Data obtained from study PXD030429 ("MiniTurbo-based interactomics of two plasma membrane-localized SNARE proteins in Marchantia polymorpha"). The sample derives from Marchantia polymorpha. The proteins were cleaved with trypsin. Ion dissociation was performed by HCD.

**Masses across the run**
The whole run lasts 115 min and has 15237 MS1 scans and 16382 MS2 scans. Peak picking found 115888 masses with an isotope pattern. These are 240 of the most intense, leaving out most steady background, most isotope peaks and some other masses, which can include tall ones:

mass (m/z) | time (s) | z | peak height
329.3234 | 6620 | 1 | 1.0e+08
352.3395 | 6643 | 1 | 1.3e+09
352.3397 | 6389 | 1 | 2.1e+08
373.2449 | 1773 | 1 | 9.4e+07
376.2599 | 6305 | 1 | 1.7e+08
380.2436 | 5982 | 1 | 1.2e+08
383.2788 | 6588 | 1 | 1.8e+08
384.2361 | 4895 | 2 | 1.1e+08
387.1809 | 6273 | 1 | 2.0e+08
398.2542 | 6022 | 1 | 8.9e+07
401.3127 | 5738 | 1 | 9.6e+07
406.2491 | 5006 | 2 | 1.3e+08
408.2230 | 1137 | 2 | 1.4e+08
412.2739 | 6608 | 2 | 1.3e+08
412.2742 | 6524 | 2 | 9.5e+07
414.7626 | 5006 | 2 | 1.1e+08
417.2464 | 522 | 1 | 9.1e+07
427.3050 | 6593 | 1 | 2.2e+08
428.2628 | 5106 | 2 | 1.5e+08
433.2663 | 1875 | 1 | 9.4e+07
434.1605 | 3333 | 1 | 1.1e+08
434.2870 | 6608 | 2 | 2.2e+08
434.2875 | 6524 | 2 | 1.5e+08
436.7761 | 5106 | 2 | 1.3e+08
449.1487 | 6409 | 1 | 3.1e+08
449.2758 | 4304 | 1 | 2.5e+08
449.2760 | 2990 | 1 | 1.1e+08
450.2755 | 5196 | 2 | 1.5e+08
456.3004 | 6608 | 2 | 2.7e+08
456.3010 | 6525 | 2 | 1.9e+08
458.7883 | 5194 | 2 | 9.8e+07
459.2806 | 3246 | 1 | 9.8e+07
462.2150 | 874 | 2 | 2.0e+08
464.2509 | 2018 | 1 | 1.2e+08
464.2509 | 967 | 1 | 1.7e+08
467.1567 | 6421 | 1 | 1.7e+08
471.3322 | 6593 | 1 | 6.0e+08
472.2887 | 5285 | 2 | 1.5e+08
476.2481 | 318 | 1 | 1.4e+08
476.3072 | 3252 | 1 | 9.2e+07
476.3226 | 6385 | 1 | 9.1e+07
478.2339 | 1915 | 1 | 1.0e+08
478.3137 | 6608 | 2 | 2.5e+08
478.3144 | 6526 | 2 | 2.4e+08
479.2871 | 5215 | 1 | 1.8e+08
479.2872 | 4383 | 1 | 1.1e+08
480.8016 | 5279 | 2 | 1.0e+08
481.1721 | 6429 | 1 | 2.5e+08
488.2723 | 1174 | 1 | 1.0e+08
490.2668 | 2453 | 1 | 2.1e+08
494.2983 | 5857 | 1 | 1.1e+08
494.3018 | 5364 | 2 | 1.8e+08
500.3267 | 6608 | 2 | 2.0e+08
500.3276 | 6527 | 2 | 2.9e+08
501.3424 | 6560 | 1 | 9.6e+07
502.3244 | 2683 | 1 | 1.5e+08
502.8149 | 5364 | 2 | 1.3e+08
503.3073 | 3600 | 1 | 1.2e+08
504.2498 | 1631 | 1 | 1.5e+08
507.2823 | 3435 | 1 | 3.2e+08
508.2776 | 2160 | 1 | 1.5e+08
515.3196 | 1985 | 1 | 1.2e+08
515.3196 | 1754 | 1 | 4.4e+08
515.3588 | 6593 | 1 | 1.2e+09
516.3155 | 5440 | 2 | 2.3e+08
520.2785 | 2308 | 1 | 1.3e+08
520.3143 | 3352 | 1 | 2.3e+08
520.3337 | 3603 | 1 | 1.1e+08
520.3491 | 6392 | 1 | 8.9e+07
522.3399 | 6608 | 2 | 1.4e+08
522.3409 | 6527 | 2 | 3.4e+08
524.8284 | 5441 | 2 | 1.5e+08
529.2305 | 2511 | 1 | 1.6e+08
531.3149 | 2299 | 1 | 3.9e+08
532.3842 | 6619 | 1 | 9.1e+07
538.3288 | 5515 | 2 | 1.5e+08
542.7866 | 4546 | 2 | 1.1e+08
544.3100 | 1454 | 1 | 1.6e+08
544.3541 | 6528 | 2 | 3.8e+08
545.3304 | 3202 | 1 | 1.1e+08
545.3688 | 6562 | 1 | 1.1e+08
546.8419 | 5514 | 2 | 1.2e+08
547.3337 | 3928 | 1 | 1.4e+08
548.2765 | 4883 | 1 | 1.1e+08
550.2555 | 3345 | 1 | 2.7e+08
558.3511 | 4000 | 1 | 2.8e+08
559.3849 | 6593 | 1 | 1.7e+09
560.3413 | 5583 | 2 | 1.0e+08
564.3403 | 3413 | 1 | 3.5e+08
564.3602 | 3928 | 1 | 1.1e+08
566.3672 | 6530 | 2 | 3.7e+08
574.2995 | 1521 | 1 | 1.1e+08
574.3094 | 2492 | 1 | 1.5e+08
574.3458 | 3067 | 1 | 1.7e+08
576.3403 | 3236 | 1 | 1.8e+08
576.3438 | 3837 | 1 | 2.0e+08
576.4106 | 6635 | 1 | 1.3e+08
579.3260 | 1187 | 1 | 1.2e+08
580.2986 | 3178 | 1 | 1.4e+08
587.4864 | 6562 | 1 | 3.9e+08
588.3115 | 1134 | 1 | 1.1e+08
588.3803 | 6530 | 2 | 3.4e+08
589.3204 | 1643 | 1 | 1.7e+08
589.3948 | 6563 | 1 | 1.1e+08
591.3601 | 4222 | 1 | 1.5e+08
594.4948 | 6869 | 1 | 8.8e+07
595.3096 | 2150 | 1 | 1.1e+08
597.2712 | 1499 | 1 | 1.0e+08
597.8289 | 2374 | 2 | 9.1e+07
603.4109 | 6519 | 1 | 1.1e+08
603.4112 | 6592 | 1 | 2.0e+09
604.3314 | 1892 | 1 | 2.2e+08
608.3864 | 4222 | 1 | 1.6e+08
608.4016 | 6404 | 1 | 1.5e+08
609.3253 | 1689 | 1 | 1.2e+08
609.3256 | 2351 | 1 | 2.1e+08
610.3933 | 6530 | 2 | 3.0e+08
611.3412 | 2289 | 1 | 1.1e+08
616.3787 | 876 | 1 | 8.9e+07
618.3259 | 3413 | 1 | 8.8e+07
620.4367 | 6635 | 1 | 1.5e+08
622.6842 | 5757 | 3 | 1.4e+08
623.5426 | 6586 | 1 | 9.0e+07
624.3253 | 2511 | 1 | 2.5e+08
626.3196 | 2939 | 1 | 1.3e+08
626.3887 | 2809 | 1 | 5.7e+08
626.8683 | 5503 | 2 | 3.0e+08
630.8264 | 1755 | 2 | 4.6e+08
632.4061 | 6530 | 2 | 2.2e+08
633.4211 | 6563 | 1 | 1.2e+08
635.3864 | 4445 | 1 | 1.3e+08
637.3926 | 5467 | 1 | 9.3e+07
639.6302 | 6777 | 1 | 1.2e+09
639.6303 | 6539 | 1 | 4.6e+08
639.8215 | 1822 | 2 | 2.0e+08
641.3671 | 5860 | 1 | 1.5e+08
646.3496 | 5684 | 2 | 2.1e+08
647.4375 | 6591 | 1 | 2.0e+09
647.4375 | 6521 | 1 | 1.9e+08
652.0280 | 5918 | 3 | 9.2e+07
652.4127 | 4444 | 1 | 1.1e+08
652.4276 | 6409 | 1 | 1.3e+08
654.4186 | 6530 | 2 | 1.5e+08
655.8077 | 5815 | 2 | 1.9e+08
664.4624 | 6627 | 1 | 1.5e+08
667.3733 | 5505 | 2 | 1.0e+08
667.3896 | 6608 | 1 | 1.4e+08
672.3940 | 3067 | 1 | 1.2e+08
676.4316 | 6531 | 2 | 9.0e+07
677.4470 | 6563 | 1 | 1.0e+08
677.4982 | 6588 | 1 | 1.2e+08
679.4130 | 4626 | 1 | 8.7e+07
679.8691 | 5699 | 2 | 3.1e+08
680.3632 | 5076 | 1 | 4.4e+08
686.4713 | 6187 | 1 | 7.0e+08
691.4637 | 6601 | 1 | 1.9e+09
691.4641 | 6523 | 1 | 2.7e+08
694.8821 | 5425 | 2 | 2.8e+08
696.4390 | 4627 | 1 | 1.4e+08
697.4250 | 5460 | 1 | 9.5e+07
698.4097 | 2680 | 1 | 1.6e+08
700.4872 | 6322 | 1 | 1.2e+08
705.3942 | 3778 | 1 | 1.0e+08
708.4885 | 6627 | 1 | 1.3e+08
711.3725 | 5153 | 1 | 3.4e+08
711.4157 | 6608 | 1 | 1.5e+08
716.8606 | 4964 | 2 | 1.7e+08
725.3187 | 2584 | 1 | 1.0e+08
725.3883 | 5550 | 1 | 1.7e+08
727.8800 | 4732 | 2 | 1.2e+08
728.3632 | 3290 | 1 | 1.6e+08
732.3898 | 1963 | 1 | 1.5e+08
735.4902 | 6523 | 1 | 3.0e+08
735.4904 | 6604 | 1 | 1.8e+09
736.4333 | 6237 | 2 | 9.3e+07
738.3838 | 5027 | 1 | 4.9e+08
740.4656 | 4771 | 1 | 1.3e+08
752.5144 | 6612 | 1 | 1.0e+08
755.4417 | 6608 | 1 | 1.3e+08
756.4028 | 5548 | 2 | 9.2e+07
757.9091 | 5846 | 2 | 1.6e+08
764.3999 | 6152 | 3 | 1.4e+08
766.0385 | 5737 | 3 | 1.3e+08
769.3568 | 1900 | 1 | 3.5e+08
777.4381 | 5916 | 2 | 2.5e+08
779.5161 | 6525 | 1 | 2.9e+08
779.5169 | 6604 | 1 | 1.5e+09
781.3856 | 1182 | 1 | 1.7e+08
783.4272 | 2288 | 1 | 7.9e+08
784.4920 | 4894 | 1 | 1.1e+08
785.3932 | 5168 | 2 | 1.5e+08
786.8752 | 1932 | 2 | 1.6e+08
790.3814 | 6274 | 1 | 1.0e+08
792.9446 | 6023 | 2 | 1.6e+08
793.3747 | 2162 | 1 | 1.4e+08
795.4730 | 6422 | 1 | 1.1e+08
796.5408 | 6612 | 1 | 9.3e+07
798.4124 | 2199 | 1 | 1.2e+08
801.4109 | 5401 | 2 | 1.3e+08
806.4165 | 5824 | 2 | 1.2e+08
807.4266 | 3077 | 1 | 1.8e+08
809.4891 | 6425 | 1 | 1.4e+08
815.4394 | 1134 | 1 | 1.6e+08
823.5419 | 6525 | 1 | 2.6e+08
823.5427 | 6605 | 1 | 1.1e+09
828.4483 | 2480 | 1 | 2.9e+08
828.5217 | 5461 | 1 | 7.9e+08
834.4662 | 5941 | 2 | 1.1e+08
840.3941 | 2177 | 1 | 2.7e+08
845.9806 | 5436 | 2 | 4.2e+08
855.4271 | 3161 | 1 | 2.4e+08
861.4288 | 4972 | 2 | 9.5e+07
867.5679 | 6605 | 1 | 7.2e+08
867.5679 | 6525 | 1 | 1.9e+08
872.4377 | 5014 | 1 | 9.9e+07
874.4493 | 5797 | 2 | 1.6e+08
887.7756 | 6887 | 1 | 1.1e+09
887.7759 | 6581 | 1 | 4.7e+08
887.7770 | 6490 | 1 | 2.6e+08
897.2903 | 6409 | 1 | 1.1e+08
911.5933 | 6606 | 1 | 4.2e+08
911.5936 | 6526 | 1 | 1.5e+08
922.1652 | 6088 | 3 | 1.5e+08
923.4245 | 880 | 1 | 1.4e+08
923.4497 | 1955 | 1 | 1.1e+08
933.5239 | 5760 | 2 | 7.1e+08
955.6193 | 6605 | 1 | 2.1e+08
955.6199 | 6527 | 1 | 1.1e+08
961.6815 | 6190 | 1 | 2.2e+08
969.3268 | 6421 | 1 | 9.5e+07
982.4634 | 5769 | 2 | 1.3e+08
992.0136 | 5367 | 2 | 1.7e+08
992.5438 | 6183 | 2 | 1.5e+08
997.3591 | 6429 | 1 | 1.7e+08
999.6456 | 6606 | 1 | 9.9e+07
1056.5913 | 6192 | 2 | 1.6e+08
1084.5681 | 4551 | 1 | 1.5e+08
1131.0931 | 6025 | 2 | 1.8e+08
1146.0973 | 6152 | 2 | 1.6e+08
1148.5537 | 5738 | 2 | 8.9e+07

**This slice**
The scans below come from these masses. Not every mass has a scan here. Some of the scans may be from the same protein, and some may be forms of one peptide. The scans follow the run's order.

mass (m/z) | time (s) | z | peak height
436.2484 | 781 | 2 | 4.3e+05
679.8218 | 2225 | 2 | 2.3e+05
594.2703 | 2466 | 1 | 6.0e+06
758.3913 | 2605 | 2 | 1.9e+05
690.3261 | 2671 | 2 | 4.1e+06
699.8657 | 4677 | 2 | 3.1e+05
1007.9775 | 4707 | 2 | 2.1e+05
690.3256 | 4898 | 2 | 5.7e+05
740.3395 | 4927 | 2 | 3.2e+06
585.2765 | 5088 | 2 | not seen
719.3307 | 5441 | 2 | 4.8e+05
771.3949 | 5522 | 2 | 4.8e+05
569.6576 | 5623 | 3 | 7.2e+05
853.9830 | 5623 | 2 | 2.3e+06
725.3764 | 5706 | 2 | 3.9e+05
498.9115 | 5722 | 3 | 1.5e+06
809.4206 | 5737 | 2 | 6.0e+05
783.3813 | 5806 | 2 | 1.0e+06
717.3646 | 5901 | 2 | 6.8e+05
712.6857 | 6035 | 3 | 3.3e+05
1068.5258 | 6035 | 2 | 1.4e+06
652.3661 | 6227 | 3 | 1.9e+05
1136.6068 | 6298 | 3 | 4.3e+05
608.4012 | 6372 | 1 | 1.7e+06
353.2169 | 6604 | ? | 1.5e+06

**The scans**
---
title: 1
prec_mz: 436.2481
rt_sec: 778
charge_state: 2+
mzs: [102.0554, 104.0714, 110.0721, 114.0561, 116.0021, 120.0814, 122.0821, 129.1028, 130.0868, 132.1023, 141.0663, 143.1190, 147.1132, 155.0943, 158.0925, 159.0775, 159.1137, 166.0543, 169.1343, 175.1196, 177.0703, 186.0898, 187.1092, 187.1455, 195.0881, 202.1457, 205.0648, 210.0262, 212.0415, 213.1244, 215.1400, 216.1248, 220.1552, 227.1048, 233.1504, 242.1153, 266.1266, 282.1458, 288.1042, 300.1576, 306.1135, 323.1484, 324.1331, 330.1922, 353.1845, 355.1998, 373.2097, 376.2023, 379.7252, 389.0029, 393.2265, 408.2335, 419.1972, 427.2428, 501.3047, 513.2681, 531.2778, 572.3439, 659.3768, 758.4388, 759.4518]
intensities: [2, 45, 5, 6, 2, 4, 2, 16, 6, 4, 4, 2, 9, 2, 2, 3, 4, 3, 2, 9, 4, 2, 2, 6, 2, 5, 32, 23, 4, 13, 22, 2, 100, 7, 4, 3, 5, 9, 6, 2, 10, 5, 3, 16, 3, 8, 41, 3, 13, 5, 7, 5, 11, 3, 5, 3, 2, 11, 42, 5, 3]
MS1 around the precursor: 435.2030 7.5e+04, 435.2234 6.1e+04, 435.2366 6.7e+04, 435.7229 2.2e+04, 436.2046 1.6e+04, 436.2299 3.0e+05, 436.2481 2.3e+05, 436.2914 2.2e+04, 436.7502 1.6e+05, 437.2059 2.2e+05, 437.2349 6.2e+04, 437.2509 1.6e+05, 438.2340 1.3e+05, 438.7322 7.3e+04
Peak labels:
- y(1) +K, 147.1132
- y(3) +PE, 373.2097
- y(4) +K, 501.3047
- y(5) +A, 572.3439
- y(6) +S, 659.3768
- y(6)²⁺, 330.1922
- y(7) +V, 758.4388
- y(7)²⁺, 379.7252
- b(1) +(ac)-A, 114.0561
- b(2) +V, 213.1244
- b(3) +S, 300.1576
- y(1)-H2O, 129.1028
- y(1)-NH3, 130.0868
- y(3)-H2O, 355.1998
- b(3)-H2O, 282.1458
- b(4)-H2O, 353.1845
- precursor-H2O²⁺, 427.2428
- immonium E, 102.0554
Shortlist:
1. (ac)-AVSAKPEK [very strong, 99%]

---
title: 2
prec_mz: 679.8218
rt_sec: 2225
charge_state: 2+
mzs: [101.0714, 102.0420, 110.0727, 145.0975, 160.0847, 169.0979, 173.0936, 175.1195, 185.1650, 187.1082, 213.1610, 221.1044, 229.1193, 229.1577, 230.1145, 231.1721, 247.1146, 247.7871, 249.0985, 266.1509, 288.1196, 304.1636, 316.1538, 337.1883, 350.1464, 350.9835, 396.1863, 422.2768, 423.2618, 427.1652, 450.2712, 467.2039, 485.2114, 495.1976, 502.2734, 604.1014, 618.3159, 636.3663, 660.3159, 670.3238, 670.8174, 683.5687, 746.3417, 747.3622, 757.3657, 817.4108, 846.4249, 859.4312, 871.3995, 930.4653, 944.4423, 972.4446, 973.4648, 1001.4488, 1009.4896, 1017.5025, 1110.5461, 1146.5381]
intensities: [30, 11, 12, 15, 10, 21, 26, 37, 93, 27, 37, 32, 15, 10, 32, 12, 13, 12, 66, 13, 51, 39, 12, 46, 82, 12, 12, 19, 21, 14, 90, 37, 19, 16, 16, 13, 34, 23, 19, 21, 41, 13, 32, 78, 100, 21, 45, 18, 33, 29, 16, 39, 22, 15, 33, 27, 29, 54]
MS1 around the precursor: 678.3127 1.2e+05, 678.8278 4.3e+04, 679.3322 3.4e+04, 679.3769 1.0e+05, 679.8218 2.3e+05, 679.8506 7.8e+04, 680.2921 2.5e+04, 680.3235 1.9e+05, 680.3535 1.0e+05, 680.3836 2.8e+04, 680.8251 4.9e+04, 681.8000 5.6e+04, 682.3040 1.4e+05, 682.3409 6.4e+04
Peak labels:
- y(1) +R, 175.1195
- y(2) +E, 304.1636
- y(5) +PC(cam)V, 660.3159
- y(6) +P, 757.3657
- y(7) +N, 871.3995
- y(8) +T, 972.4446
- b(2) +TA, 173.0936
- b(3) +D, 288.1196
- a(2), 145.0975
- precursor-H2O²⁺, 670.8174
- internal DVT, 316.1538
Shortlist:
1. TADVTNPPC(cam)VER [very strong, 99%]

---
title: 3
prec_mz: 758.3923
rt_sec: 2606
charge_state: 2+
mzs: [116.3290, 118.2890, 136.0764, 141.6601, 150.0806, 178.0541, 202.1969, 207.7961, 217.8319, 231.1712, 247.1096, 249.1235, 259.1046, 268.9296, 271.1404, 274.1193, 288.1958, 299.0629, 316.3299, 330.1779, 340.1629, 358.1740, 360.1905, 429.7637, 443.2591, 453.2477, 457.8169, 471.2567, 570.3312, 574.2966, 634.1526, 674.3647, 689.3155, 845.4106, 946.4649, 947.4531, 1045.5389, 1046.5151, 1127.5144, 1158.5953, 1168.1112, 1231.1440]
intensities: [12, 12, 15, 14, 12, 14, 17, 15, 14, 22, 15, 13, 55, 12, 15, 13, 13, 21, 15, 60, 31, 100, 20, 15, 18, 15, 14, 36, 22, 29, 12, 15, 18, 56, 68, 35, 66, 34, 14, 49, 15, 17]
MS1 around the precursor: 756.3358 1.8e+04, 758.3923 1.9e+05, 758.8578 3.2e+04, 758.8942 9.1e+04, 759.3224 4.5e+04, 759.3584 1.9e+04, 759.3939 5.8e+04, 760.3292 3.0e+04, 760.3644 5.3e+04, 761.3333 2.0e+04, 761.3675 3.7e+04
Peak labels:
- y(7), 574.2966
- y(8) +D, 689.3155
- y(10) +GV, 845.4106
- y(11) +T, 946.4649
- y(12) +V, 1045.5389
- y(13) +I, 1158.5953
- b(4), 259.1046
- b(5) +V, 358.1740
- b(6) +I, 471.2567
- b(7) +V, 570.3312
- b(5)-H2O, 340.1629
- b(6)-H2O, 453.2477
- a(5), 330.1779
- internal GGGV, 271.1404
Shortlist:
1. SGGGVIVTGVDGGGNAAK [strong, 90%]

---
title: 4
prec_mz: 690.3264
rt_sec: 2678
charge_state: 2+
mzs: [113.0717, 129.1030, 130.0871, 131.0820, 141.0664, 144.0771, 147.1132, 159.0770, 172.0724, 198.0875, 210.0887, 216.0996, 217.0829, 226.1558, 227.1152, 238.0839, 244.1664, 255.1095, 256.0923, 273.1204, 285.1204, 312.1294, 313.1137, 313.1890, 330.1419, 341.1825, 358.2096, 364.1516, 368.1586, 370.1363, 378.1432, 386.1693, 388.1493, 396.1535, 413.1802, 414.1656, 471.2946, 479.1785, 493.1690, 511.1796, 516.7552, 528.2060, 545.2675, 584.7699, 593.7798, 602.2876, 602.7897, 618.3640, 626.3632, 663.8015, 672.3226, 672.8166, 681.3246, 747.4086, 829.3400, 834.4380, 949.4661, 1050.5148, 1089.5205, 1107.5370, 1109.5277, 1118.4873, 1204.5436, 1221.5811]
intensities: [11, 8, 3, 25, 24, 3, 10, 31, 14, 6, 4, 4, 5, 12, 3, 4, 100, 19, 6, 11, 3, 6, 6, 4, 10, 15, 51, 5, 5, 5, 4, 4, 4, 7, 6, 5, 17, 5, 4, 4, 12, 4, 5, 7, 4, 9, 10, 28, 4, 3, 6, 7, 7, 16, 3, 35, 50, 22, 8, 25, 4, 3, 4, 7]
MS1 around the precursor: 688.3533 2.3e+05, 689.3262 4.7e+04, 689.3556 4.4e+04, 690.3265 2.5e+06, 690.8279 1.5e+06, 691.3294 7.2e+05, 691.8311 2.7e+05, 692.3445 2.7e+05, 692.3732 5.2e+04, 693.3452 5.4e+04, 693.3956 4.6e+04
Peak labels:
- y(1) +K, 147.1132
- y(2) +P, 244.1664
- y(3) +N, 358.2096
- y(4) +L, 471.2946
- y(5) +F, 618.3640
- y(6) +E, 747.4086
- y(7) +S, 834.4380
- y(8) +D, 949.4661
- y(9) +T, 1050.5148
- y(10) +G, 1107.5370
- y(11) +N, 1221.5811
- b(2) +GT, 159.0770
- b(3) +N, 273.1204
- b(4) +G, 330.1419
- y(1)-H2O, 129.1030
- y(1)-NH3, 130.0871
- y(2)-H2O, 226.1558
- y(3)-NH3, 341.1825
- y(9)-H2O²⁺, 516.7552
- y(10)-H2O, 1089.5205
- y(10)-H2O²⁺, 545.2675
- y(11)-NH3, 1204.5436
- y(11)-H2O²⁺, 602.2876
- b(2)-H2O, 141.0664
- b(3)-H2O, 255.1095
- b(3)-NH3, 256.0923
- b(4)-H2O, 312.1294
- b(4)-NH3, 313.1137
- b(5)-H2O, 413.1802
- b(5)-NH3, 414.1656
- b(6)-H2O, 528.2060
- b(11)-H2O, 1118.4873
- a(2), 131.0820
- precursor-H2O²⁺, 681.3246
- internal NG-CO, 144.0771
- internal NG, 172.0724
- internal TN-H2O, 198.0875
- internal TN, 216.0996
- internal TD, 217.0829
- internal SEF, 364.1516
- internal NGTD, 388.1493
- internal DSEF, 479.1785
- y(11)-H2O²⁺ isotope, 602.7897
Shortlist:
1. GTNGTDSEFLNPK [very strong, 99%]

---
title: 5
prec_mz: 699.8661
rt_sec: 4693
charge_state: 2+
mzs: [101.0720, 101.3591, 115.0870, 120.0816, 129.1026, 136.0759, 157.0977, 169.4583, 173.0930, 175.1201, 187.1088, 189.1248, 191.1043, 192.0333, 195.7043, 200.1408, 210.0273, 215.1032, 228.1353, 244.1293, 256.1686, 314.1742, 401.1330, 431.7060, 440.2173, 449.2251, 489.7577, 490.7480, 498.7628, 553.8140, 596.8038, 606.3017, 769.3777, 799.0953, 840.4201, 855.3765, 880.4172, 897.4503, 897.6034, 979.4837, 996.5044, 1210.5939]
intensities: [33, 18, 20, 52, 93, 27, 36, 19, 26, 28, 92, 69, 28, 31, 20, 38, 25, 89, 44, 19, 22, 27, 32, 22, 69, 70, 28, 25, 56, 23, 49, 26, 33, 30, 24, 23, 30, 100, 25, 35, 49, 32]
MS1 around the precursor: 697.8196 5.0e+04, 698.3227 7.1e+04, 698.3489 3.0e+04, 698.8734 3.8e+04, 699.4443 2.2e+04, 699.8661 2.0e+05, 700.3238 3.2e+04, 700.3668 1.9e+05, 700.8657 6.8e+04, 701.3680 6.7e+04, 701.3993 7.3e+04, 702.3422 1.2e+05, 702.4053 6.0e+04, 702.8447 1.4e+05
Peak labels:
- y(2) +VA, 189.1248
- b(2) +QV, 228.1353
- b(7), 769.3777
- b(8) +A, 840.4201
- b(9) +G, 897.4503
- b(9)²⁺, 449.2251
- b(10) +V, 996.5044
- b(10)²⁺, 498.7628
- b(12) +VD, 1210.5939
- b(9)-NH3, 880.4172
- b(9)-H2O²⁺, 440.2173
- b(10)-NH3, 979.4837
- b(10)-H2O²⁺, 489.7577
- b(12)-H2O²⁺, 596.8038
- a(1), 101.0720
- a(2), 200.1408
- internal GV-CO, 129.1026
- internal GV, 157.0977
- internal VD-CO, 187.1088
- internal VD, 215.1032
Shortlist:
1. QVKPSDNAGVVDVA [moderate, 80%]
2. other [very weak, 20%]

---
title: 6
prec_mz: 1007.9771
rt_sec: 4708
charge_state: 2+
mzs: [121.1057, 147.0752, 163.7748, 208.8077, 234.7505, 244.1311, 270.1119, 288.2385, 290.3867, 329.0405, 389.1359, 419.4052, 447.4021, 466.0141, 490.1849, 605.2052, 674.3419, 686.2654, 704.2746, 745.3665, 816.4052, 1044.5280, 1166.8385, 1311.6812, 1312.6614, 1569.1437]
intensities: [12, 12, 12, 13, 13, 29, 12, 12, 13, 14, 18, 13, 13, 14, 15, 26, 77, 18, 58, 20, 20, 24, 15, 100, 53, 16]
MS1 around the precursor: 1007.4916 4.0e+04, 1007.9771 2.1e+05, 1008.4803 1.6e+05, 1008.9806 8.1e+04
Peak labels:
- y(6), 674.3419
- y(7) +A, 745.3665
- y(8) +A, 816.4052
- y(10) +EV, 1044.5280
- y(13) +PAV, 1311.6812
- b(5), 490.1849
- b(6) +D, 605.2052
- b(7) +V, 704.2746
- b(7)-H2O, 686.2654
Shortlist:
1. DTSGEDVPAVEVAAPATEEK [strong, 90%]

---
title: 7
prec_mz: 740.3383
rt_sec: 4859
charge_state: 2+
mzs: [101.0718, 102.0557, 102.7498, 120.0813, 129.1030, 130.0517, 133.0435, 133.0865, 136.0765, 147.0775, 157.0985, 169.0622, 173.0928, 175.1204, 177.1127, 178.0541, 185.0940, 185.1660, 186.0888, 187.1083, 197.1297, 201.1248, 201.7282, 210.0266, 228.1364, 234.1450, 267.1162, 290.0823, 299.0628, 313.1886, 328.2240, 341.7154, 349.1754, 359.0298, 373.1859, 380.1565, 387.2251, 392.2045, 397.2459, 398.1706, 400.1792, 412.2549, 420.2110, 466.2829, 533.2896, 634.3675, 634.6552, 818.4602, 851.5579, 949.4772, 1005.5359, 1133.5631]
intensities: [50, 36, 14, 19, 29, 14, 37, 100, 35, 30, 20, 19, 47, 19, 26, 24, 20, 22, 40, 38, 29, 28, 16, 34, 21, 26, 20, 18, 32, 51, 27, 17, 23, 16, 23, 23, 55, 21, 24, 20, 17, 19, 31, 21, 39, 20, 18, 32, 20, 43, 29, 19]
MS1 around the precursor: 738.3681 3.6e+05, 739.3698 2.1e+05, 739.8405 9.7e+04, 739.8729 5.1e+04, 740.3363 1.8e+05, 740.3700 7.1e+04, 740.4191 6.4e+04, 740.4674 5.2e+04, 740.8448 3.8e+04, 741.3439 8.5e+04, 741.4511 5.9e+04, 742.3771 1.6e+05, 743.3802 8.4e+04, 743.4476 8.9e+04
Peak labels:
- y(2) +SK, 234.1450
- y(3) +D, 349.1754
- y(4) +A, 420.2110
- y(5) +L, 533.2896
- y(8) +TLA, 818.4602
- y(11) +EGE, 1133.5631
- b(2) +AN, 186.0888
- y(1)-H2O, 129.1030
- b(2)-NH3, 169.0622
- immonium E, 102.0557
- immonium C(cam), 133.0435
Shortlist:
1. ANC(cam)EGETLALADSK with an M+1 precursor [moderate, 65%]
2. AN(deam)C(cam)EGETLALADSK [very weak, 20%]
The 1 Da shift has two readings: isotope or deamidation.

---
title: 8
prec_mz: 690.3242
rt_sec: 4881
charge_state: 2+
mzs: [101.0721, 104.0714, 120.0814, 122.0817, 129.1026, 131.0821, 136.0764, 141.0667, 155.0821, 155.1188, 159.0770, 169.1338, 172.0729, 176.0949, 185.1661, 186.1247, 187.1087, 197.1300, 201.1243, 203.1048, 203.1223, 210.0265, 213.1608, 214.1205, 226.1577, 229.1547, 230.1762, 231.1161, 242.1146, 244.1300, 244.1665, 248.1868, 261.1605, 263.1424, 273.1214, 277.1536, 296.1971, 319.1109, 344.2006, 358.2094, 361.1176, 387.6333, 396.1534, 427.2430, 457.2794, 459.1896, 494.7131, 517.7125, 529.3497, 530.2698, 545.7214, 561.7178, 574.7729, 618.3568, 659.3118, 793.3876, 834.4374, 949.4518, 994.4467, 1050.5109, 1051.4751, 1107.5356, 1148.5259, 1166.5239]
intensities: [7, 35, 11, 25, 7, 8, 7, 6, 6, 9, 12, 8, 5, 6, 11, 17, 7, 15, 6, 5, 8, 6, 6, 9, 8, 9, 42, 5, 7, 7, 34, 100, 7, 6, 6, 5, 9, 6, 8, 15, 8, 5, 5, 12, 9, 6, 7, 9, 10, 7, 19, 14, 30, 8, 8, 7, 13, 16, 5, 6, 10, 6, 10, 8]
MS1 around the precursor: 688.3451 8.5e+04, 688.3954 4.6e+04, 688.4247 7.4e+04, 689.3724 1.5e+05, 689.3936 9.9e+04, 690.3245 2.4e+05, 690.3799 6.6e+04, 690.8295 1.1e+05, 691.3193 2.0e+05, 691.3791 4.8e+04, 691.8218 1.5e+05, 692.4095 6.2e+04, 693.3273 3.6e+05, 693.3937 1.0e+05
The same precursor as scan 4, but 37 min later. The peaks in common include that scan's b(2), b(3), y(2), y(3), y(5), y(7), y(9) and y(10).
Peak labels:
- y(2) +PK, 244.1665
- y(3) +N, 358.2094
- y(5) +FL, 618.3568
- y(7) +SE, 834.4374
- y(9) +TD, 1050.5109
- y(10) +G, 1107.5356
- b(2) +GT, 159.0770
- b(3) +N, 273.1214
- y(1)-H2O, 129.1026
- y(2)-H2O, 226.1577
- b(2)-H2O, 141.0667
- a(2), 131.0821
- immonium F, 120.0814
Shortlist:
1. GTNGTDSEFLNPK [very strong, 99%]

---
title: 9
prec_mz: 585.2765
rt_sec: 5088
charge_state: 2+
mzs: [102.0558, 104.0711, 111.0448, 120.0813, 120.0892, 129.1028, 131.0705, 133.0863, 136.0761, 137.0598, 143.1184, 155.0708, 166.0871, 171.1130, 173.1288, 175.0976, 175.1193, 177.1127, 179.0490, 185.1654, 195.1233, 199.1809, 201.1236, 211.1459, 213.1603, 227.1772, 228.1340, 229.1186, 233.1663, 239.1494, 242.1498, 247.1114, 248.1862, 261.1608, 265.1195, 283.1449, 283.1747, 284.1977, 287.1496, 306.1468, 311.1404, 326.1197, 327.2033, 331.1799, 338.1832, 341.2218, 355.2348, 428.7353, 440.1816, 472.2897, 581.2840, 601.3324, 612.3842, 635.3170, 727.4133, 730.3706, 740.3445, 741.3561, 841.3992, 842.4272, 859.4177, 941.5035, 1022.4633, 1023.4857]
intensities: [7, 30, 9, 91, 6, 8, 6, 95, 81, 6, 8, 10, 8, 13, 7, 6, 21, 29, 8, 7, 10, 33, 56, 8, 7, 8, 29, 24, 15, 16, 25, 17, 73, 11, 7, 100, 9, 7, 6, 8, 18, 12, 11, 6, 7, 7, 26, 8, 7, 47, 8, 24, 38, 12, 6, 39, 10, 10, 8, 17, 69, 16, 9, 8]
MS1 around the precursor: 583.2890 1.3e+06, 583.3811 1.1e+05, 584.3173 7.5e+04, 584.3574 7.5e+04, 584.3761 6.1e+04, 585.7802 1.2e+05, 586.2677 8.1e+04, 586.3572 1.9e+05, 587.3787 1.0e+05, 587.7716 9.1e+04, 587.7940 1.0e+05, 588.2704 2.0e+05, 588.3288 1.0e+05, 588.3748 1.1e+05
Peak labels:
- y(1) +R, 175.1193
- y(4) +PLS, 472.2897
- y(5) +E, 601.3324
- y(6) +E, 730.3706
- y(7) +E, 859.4177
- b(2) +FY, 311.1404
- b(3) +E, 440.1816
- y(4)-NH3²⁺, 228.1340
- y(7)-H2O, 841.3992
- a(2), 283.1449
- internal LS-CO, 173.1288
- internal LS, 201.1236
- internal PL, 211.1459
- immonium E, 102.0558
- immonium F, 120.0813
- immonium Y, 136.0761
Shortlist:
1. FYEEEPLSR [very strong, 99%]

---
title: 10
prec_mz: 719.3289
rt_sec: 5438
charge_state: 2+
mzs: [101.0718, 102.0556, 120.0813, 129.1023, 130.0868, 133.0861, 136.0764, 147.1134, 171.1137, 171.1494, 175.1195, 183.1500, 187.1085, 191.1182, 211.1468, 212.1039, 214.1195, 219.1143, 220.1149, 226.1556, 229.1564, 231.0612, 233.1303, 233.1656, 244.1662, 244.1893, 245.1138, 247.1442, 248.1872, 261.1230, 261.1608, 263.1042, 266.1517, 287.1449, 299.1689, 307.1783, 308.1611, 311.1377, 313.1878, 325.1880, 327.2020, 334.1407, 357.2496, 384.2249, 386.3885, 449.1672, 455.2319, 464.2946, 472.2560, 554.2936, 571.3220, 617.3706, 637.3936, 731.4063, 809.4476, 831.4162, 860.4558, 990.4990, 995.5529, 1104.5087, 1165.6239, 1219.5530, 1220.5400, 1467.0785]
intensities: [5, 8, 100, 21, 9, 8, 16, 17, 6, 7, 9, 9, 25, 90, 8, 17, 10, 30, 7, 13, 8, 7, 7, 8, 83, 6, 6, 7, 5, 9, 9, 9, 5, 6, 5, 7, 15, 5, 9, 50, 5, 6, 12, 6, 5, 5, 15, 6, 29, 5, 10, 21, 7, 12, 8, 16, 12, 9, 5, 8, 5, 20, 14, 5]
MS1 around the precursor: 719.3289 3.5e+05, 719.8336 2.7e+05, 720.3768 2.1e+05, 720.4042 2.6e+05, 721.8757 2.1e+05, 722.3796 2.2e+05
Peak labels:
- y(1) +K, 147.1134
- y(2) +P, 244.1662
- y(3) +L, 357.2496
- y(5) +PY, 617.3706
- y(6) +N, 731.4063
- y(7) +E, 860.4558
- y(9) +DE, 1104.5087
- y(10) +D, 1219.5530
- b(2) +AF, 219.1143
- b(3) +D, 334.1407
- b(4) +D, 449.1672
- y(1)-H2O, 129.1023
- y(1)-NH3, 130.0868
- y(2)-H2O, 226.1556
- a(2), 191.1182
- internal LP-CO, 183.1500
- internal LP, 211.1468
- internal NP, 212.1039
- internal DD, 231.0612
- internal PY-CO, 233.1303
- internal PY, 261.1230
- internal FD, 263.1042
- immonium E, 102.0556
- immonium F, 120.0813
- immonium Y, 136.0764
- b(2) isotope, 220.1149
Shortlist:
1. AFDDEENPYLPK [very strong, 99%]

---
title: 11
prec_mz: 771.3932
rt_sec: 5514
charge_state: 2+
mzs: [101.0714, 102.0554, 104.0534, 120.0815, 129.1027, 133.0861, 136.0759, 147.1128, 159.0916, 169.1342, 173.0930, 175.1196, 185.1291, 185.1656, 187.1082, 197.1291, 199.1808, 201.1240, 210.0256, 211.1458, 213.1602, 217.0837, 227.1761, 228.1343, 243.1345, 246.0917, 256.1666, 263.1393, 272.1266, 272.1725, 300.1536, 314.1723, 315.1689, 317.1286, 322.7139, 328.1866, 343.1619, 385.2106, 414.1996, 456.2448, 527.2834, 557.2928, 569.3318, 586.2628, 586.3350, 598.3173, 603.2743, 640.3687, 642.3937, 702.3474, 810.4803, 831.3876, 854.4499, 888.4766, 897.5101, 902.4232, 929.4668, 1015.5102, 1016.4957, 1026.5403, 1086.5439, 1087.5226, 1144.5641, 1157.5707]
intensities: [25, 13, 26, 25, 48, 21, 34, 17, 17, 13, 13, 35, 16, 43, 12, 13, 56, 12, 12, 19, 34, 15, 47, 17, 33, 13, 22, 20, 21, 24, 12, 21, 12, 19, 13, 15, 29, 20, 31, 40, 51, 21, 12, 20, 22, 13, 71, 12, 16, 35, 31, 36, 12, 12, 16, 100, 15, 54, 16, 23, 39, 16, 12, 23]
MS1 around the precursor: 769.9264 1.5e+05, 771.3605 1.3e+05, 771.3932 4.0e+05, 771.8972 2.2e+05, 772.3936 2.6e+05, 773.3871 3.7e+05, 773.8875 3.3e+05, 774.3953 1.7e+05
Peak labels:
- y(1) +R, 175.1196
- y(5), 603.2743
- y(6) +V, 702.3474
- y(7) +E, 831.3876
- y(8) +A, 902.4232
- y(9) +I, 1015.5102
- y(10) +A, 1086.5439
- b(3) +AAI, 256.1666
- b(4) +E, 385.2106
- b(5) +A, 456.2448
- b(6) +A, 527.2834
- b(7) +I, 640.3687
- internal EAA, 272.1266
- internal AIE, 314.1723
- immonium E, 102.0554
Shortlist:
1. AAIEAAIAEVPESDR [very strong, 99%]

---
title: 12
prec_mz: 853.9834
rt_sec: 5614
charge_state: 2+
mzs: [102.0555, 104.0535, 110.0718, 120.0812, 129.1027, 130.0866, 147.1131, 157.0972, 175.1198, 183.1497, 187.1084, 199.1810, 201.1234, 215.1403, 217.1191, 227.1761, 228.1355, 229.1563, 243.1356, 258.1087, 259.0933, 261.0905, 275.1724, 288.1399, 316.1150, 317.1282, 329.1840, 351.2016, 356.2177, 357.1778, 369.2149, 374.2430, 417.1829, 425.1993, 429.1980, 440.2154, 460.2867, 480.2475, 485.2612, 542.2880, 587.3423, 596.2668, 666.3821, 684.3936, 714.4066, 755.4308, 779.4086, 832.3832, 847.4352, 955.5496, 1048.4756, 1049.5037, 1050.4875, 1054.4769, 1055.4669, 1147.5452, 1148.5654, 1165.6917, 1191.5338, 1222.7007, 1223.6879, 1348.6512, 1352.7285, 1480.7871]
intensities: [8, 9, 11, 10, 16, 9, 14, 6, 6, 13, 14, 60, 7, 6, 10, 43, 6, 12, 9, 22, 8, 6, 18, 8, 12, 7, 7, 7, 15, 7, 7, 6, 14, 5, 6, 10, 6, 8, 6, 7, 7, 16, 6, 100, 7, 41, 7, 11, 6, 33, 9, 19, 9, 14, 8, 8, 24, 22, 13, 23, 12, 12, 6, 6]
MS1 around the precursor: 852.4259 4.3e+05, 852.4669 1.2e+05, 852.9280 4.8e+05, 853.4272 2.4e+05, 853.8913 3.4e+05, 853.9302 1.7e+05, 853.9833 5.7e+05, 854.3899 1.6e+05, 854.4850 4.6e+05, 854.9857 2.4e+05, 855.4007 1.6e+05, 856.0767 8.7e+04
Peak labels:
- y(1) +K, 147.1131
- y(5), 587.3423
- y(6) +P, 684.3936
- y(7) +A, 755.4308
- y(9) +TV, 955.5496
- y(11) +PI, 1165.6917
- y(12) +G, 1222.7007
- y(14) +EE, 1480.7871
- b(2) +II, 227.1761
- b(3) +E, 356.2177
- b(4) +E, 485.2612
- b(5) +G, 542.2880
- y(1)-H2O, 129.1027
- y(1)-NH3, 130.0866
- y(6)-H2O, 666.3821
- a(2), 199.1810
- internal TV, 201.1234
- internal IT, 215.1403
- internal IE, 243.1356
- internal EE, 259.0933
- internal EEG, 316.1150
- internal GPIT, 369.2149
- internal IEEG, 429.1980
- immonium E, 102.0555
Shortlist:
1. IIEEGPITVAPPETIK [very strong, 99%]

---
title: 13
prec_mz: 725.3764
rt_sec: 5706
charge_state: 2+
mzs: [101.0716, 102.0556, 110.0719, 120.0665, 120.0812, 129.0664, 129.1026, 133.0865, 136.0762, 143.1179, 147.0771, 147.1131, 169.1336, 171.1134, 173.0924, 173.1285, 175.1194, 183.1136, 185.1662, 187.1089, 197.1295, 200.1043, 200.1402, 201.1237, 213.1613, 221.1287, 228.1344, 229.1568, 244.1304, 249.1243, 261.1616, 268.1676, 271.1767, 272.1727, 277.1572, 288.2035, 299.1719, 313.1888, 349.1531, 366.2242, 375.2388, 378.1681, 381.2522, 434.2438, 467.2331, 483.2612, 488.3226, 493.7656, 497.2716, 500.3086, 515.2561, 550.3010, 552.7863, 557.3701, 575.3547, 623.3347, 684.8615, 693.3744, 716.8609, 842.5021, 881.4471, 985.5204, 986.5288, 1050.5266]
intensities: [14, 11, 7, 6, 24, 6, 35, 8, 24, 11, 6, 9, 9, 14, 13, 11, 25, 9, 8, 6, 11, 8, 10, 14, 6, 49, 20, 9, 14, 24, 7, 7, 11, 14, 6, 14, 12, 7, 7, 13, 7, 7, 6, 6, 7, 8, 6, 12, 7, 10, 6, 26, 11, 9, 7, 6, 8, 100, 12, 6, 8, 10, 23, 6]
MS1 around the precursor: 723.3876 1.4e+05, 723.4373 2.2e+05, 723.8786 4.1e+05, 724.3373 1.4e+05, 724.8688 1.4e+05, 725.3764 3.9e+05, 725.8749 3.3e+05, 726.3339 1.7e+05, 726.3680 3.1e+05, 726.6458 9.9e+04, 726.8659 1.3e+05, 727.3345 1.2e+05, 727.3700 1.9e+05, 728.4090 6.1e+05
Peak labels:
- y(1) +T, 120.0665
- y(5), 500.3086
- y(8) +VDK, 842.5021
- b(2) +TF, 249.1243
- b(3) +E, 378.1681
- y(1)-H2O, 102.0556
- a(2), 221.1287
- precursor-NH3²⁺, 716.8609
- immonium F, 120.0812
Shortlist:
1. TFETEVDKPLGLT [weak, 55%]
2. SLDTSENKSIISR [very weak, 5%]
3. other [weak, 40%]
More than one sequence is compatible with the scan.

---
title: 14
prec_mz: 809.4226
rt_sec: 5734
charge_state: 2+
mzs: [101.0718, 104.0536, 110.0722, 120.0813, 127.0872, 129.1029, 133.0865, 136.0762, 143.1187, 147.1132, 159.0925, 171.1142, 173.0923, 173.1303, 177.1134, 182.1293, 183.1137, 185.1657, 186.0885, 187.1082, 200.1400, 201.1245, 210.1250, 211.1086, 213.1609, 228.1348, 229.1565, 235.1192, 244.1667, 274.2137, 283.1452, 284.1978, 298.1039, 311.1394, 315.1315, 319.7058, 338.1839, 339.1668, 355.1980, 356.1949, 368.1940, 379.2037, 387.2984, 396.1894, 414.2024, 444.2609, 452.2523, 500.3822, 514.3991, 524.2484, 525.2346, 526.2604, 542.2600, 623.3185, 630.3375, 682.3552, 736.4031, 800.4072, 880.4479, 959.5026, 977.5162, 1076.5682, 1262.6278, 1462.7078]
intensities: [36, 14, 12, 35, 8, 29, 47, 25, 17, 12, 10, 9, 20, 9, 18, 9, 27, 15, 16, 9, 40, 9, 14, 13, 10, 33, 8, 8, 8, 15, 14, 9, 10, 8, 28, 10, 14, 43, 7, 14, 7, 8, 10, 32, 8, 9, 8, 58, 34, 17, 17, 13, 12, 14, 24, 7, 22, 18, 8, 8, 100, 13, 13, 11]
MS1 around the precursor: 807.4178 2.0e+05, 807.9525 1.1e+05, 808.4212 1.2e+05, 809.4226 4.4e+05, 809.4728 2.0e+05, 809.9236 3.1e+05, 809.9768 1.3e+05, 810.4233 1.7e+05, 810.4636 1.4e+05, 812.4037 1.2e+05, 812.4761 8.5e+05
Peak labels:
- y(1) +K, 147.1132
- y(3) +TM, 379.2037
- y(4) +F, 526.2604
- y(6) +PI, 736.4031
- y(8) +GS, 880.4479
- y(9) +P, 977.5162
- y(10) +V, 1076.5682
- y(12) +GE, 1262.6278
- b(2) +QV, 228.1348
- b(3) +Q, 356.1949
- b(5) +GE, 542.2600
- y(1)-H2O, 129.1029
- y(9)-H2O, 959.5026
- b(2)-H2O, 210.1250
- b(2)-NH3, 211.1086
- b(3)-H2O, 338.1839
- b(3)-NH3, 339.1668
- b(4)-NH3, 396.1894
- b(5)-H2O, 524.2484
- b(5)-NH3, 525.2346
- b(6)-H2O, 623.3185
- a(1), 101.0718
- a(2), 200.1400
- precursor-H2O²⁺, 800.4072
- internal QG, 186.0885
- internal QGE, 315.1315
- internal GSPI, 355.1980
- internal VQGE, 414.2024
- internal PGSPI, 452.2523
- immonium M, 104.0536
- immonium F, 120.0813
Shortlist:
1. QVQGEVPGSPIFTMK [very strong, 99%]

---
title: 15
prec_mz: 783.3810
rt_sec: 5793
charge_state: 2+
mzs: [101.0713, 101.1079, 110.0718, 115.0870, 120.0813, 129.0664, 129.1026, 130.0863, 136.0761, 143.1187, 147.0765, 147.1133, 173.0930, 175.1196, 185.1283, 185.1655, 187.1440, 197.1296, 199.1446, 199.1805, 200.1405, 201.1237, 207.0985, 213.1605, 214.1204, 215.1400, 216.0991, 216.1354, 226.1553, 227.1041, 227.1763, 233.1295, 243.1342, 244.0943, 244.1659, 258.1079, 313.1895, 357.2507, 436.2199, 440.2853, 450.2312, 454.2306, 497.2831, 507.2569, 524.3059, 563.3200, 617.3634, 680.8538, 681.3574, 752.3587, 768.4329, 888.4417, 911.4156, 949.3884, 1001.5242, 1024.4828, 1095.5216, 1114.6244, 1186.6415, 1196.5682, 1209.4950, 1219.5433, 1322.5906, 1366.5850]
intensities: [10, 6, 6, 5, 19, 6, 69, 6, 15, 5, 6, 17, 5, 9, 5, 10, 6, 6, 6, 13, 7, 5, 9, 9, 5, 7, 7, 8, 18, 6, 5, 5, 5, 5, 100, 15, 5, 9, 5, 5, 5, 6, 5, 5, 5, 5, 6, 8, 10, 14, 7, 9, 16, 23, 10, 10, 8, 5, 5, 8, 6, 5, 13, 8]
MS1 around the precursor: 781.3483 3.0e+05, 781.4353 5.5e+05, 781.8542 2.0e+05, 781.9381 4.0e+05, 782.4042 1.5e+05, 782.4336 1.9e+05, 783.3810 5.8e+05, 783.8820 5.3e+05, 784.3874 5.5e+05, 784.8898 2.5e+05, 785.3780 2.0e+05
Compared with scan 10, this peptide measures about 128.10 Da heavier. Shared peaks include scan 10's y(1), y(2), y(3), y(5) and y(10).
Peak labels:
- y(1) +K, 147.1133
- y(2) +P, 244.1659
- y(3) +L, 357.2507
- y(5) +PY, 617.3634
- y(10), 1219.5433
- b(2) +KA, 200.1405
- b(8), 949.3884
- b(10) +PY, 1209.4950
- b(11) +L, 1322.5906
- y(1)-H2O, 129.1026
- y(1)-NH3, 130.0863
- y(2)-H2O, 226.1553
- a(1), 101.1079
- immonium F, 120.0813
- immonium Y, 136.0761
Shortlist:
1. KAFDDEENPYLPK [very strong, 99%]

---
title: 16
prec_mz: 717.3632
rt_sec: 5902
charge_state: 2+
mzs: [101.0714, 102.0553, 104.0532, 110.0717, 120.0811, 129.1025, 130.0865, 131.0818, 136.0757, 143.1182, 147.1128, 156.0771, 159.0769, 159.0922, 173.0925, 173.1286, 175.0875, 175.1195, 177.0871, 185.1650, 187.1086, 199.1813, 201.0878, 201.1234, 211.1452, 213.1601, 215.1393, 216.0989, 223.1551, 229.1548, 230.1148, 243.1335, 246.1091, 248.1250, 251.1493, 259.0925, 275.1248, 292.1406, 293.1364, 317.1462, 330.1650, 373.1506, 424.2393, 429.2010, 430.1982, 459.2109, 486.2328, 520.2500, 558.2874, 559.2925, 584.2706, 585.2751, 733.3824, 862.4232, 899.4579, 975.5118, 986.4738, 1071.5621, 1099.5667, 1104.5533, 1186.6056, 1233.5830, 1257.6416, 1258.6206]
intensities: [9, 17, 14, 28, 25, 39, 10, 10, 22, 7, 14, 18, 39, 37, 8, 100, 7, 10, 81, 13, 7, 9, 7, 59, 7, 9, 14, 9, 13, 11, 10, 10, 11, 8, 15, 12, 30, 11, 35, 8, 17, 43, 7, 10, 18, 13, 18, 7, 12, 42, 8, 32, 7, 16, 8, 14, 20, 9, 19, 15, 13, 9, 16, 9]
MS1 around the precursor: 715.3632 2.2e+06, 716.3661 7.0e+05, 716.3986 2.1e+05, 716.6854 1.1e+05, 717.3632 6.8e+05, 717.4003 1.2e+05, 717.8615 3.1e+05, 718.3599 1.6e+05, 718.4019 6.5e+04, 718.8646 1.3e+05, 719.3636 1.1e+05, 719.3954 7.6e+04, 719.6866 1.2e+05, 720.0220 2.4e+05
Peak labels:
- y(2) +SA, 177.0871
- y(3) +A, 248.1250
- y(7), 733.3824
- y(8) +E, 862.4232
- y(9) +I, 975.5118
- y(10) +E, 1104.5533
- y(11) +E, 1233.5830
- b(2) +SL, 201.1234
- b(3) +E, 330.1650
- b(4) +E, 459.2109
- b(8), 986.4738
- b(9) +L, 1099.5667
- b(10) +S, 1186.6056
- b(11) +A, 1257.6416
- y(2)-H2O, 159.0769
- y(3)-H2O, 230.1148
- y(4)-H2O, 317.1462
- a(2), 173.1286
- a(9), 1071.5621
- internal SAS, 246.1091
- immonium E, 102.0553
Shortlist:
1. SLEEIERELSASA [very strong, 99%]

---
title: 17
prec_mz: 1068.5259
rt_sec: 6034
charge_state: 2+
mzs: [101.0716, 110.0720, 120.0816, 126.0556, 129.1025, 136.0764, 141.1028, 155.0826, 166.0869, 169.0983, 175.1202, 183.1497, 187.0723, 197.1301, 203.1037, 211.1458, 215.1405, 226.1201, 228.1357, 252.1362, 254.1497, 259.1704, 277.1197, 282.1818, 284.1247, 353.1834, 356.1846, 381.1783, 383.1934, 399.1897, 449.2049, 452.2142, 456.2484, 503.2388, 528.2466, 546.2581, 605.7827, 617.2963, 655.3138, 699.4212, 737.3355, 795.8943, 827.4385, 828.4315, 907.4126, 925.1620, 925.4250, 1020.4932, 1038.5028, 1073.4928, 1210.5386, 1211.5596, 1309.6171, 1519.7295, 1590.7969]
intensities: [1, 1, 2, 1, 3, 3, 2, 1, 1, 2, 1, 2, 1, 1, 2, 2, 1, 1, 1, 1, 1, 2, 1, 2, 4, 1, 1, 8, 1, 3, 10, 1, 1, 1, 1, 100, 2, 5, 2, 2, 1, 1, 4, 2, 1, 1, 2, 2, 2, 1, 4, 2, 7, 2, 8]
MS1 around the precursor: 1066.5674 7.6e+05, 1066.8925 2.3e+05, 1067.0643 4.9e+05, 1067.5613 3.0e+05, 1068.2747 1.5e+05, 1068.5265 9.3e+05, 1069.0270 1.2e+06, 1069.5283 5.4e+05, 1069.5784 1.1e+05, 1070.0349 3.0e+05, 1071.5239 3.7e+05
Peak labels:
- y(1) +F, 166.0869
- y(4) +PGE, 449.2049
- y(5) +P, 546.2581
- y(6) +A, 617.2963
- y(8) +PL, 827.4385
- b(4), 503.2388
- b(6) +SF, 737.3355
- b(8) +ST, 925.4250
- b(9) +I, 1038.5028
- b(11) +GD, 1210.5386
- b(11)²⁺, 605.7827
- b(12) +V, 1309.6171
- b(12)²⁺, 655.3138
- b(15) +PLA, 1590.7969
- b(15)²⁺, 795.8943
- y(2)-H2O, 277.1197
- y(5)-H2O, 528.2466
- b(3)-H2O, 356.1846
- b(8)-H2O, 907.4126
- b(9)-H2O, 1020.4932
- internal AP-CO, 141.1028
- internal PG, 155.0826
- internal AP, 169.0983
- internal PL-CO, 183.1497
- internal GE, 187.0723
- internal VP, 197.1301
- internal PL, 211.1458
- internal TI, 215.1405
- internal PPG, 252.1362
- internal PLA, 282.1818
- internal PGE, 284.1247
- internal PPGE, 381.1783
- immonium H, 110.0720
- immonium F, 120.0816
Shortlist:
1. HVHESFSTIGDVPLAPPGEF [very strong, 99%]

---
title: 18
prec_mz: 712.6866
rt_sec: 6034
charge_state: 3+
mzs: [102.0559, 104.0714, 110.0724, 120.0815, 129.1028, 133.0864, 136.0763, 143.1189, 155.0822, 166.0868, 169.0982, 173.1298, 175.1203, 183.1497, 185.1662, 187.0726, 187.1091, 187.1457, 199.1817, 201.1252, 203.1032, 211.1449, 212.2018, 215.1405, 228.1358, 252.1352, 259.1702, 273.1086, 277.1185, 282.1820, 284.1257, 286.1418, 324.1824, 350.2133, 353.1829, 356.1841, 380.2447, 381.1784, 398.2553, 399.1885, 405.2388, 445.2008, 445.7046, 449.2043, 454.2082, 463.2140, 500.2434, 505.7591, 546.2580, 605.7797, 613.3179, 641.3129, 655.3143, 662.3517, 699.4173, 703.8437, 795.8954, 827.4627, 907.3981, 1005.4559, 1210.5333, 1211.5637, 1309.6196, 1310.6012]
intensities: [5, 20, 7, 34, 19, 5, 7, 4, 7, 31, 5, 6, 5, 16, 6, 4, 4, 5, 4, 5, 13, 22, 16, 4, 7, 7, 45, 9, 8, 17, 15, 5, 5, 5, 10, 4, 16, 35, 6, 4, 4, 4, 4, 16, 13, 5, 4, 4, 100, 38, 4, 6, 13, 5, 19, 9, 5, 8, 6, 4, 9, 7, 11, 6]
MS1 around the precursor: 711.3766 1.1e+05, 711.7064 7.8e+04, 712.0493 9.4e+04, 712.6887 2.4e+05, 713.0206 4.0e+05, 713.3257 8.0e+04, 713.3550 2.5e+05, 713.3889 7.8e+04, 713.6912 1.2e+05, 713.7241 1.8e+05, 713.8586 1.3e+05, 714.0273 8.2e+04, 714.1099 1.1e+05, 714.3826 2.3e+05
Same neutral mass as scan 17, in a different charge state and at about the same time. Shared peaks include scan 17's b(11)²⁺, b(12), b(12)²⁺, b(15)²⁺, y(1), y(4) and y(5).
Peak labels:
- y(1) +F, 166.0868
- y(4) +PGE, 449.2043
- y(5) +P, 546.2580
- b(8)²⁺, 463.2140
- b(11)²⁺ +IGD, 605.7797
- b(12) +V, 1309.6196
- b(12)²⁺, 655.3143
- b(13)²⁺ +P, 703.8437
- b(15)²⁺ +LA, 795.8954
- y(2)-H2O, 277.1185
- b(3)-H2O, 356.1841
- b(8)-H2O²⁺, 454.2082
- internal PG, 155.0822
- internal AP, 169.0982
- internal PL-CO, 183.1497
- internal GE, 187.0726
- internal TI-CO, 187.1457
- internal PL, 211.1449
- internal TI, 215.1405
- internal PPG, 252.1352
- internal PLA, 282.1820
- internal PGE, 284.1257
- internal IGD, 286.1418
- internal PPGE, 381.1784
- immonium E, 102.0559
- immonium H, 110.0724
- immonium F, 120.0815
Shortlist:
1. HVHESFSTIGDVPLAPPGEF [strong, 90%]

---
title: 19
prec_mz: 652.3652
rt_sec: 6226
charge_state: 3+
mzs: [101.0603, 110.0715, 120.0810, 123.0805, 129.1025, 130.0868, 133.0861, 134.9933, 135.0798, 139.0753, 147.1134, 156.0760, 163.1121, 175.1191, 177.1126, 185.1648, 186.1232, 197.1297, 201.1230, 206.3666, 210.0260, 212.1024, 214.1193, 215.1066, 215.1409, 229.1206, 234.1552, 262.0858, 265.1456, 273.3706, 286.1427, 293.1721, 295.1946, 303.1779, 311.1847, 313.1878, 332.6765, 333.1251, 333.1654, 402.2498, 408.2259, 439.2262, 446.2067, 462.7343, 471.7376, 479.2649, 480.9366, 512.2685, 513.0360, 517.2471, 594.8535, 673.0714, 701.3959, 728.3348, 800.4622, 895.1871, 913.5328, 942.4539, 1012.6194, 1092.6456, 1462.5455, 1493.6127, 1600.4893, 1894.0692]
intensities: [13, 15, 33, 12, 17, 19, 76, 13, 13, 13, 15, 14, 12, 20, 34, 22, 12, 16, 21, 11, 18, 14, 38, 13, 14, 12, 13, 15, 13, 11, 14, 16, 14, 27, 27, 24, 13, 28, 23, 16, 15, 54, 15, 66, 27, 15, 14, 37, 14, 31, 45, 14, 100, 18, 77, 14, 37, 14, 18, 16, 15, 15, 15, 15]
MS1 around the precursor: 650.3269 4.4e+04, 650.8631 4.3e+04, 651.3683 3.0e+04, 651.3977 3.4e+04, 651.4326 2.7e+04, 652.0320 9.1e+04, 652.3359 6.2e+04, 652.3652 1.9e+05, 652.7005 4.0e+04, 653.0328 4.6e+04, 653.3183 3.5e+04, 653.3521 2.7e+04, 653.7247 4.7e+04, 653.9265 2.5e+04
Peak labels:
- y(1) +R, 175.1191
- y(3) +GA, 303.1779
- y(4) +V, 402.2498
- y(7) +GEL, 701.3959
- y(8) +V, 800.4622
- y(9) +L, 913.5328
- y(10) +V, 1012.6194
- b(2) +M(ox)N, 262.0858
- b(3) +A, 333.1251
- b(4) +I, 446.2067
- b(5) +A, 517.2471
- b(7) +PN, 728.3348
- b(9) +LT, 942.4539
Shortlist:
1. M(ox)NAIAPNLTVLVGELVGAR with an M+1 precursor [very strong, 99%]

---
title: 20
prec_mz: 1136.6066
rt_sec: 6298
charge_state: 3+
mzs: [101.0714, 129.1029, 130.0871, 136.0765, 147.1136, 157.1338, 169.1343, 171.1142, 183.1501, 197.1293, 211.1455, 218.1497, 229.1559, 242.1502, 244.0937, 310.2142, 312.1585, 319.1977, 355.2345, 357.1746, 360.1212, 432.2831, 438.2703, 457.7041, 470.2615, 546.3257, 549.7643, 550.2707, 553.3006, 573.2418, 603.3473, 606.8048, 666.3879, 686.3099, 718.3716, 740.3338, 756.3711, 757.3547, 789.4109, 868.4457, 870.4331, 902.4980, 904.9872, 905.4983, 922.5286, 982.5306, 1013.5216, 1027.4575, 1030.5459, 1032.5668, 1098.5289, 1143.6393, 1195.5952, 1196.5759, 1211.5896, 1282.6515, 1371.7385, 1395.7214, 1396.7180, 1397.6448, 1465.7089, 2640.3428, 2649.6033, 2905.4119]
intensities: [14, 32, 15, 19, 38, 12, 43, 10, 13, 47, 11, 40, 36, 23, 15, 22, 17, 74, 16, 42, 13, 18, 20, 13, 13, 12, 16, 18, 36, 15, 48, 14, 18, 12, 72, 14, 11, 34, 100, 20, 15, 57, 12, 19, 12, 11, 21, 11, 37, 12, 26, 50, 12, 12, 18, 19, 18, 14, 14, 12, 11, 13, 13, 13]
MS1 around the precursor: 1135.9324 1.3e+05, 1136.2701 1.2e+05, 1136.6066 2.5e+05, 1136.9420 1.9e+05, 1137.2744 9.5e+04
Peak labels:
- y(1) +K, 147.1136
- y(2) +A, 218.1497
- y(3) +T, 319.1977
- y(4) +I, 432.2831
- y(5) +N, 546.3257
- y(6) +G, 603.3473
- y(7) +D, 718.3716
- y(8) +A, 789.4109
- y(9) +L, 902.4980
- y(10) +Q, 1030.5459
- y(11) +L, 1143.6393
- y(13) +DI, 1371.7385
- b(7), 757.3547
- b(8) +L, 870.4331
- b(10) +NN, 1098.5289
- b(11) +L, 1211.5896
- b(12) +A, 1282.6515
- b(13) +L, 1395.7214
- y(1)-H2O, 129.1029
- y(1)-NH3, 130.0871
- y(10)-NH3, 1013.5216
- b(7)-NH3, 740.3338
- a(2), 157.1338
- internal PV-CO, 169.1343
- internal PV, 197.1293
- internal LQ, 242.1502
- internal QD, 244.0937
- internal PVL, 310.2142
- internal ILQ, 355.2345
- internal LQD, 357.1746
- internal PM(ox)D, 360.1212
- internal PVLQ, 438.2703
- internal LQDI, 470.2615
- internal PVLQD, 553.3006
- immonium Q, 101.0714
- b(13) isotope, 1396.7180
Shortlist:
1. LAPM(ox)DNVLNNLALSDPVLQDILQLADGNITAK with an M+2 precursor [strong, 95%]

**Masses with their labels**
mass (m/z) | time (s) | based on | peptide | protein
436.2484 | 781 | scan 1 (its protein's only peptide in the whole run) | (ac)-AVSAKPEK | NPH3 domain-containing protein (A0A176WCD9) (rests on one peptide)
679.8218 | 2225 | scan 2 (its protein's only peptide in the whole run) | TADVTNPPC(cam)VER | [histone H3]-lysine(4) N-trimethyltransferase (A0AAF6ARB5) (rests on one peptide)
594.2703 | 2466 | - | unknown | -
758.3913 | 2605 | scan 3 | SGGGVIVTGVDGGGNAAK | Rubredoxin-like domain-containing protein (A0A176WIP9)
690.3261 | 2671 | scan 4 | GTNGTDSEFLNPK | PsbP C-terminal domain-containing protein (A0A2R6WM34)
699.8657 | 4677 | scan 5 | QVKPSDNAGVVDVA (uncertain) | Uncharacterized protein (A0A176WL04), if the peptide is right
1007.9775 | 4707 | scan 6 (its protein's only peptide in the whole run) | DTSGEDVPAVEVAAPATEEK | Nop domain-containing protein (A0A176WKQ4) (rests on one peptide)
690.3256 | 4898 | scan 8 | GTNGTDSEFLNPK | PsbP C-terminal domain-containing protein (A0A2R6WM34)
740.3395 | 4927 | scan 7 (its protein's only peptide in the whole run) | ANC(cam)EGETLALADSK with an M+1 precursor (uncertain) | Nop domain-containing protein (A0A176WKQ4) (rests on one peptide)
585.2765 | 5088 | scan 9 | FYEEEPLSR | Uncharacterized protein (A0A176WL04)
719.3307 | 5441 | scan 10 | AFDDEENPYLPK | Asparagine synthetase [glutamine-hydrolyzing] (A0A176WT12)
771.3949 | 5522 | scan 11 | AAIEAAIAEVPESDR | Uncharacterized protein (A0A176WL04)
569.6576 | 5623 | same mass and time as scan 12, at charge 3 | IIEEGPITVAPPETIK | Uncharacterized protein (A0A176WL04)
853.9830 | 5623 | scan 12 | IIEEGPITVAPPETIK | Uncharacterized protein (A0A176WL04)
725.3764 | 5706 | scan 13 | TFETEVDKPLGLT (uncertain) | Rubredoxin-like domain-containing protein (A0A176WIP9), if the peptide is right
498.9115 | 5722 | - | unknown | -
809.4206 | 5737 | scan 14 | QVQGEVPGSPIFTMK | Uncharacterized protein (A0A176WL04)
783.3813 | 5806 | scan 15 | KAFDDEENPYLPK | Asparagine synthetase [glutamine-hydrolyzing] (A0A176WT12)
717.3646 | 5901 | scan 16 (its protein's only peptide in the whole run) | SLEEIERELSASA | Major facilitator superfamily (MFS) profile domain-containing protein (A0A176W2M8) (rests on one peptide)
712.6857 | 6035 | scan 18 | HVHESFSTIGDVPLAPPGEF | PsbP C-terminal domain-containing protein (A0A2R6WM34)
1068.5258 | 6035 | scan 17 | HVHESFSTIGDVPLAPPGEF | PsbP C-terminal domain-containing protein (A0A2R6WM34)
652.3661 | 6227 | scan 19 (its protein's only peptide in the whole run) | M(ox)NAIAPNLTVLVGELVGAR with an M+1 precursor | Nop domain-containing protein (A0A176WKQ4) (rests on one peptide)
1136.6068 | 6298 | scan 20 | LAPM(ox)DNVLNNLALSDPVLQDILQLADGNITAK with an M+2 precursor | PsbP C-terminal domain-containing protein (A0A2R6WM34)
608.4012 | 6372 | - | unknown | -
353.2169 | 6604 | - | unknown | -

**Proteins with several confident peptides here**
- Scans 4, 8, 17, 18 and 20: 3 peptides of PsbP C-terminal domain-containing protein (MARPO_0075s0034, A0A2R6WM34). These scans cover residues 191-203, 220-251 and 305-324 of its 324 residues.
- Scans 6, 7 and 19: 3 peptides of Nop domain-containing protein (AXG93_3105s1200, A0A176WKQ4). These scans cover residues 176-189, 375-393 and 581-600 of its 634 residues.
- Scans 9, 11, 12 and 14: 4 peptides of Uncharacterized protein (AXG93_399s1250, A0A176WL04). These scans cover residues 248-262, 299-314, 859-873 and 1249-1257 of its 2243 residues. Scan 5 may belong here too.
- Scans 10 and 15: 2 peptides of Asparagine synthetase [glutamine-hydrolyzing] (AXG93_1154s1970, A0A176WT12). These scans cover residues 488-500 of its 644 residues.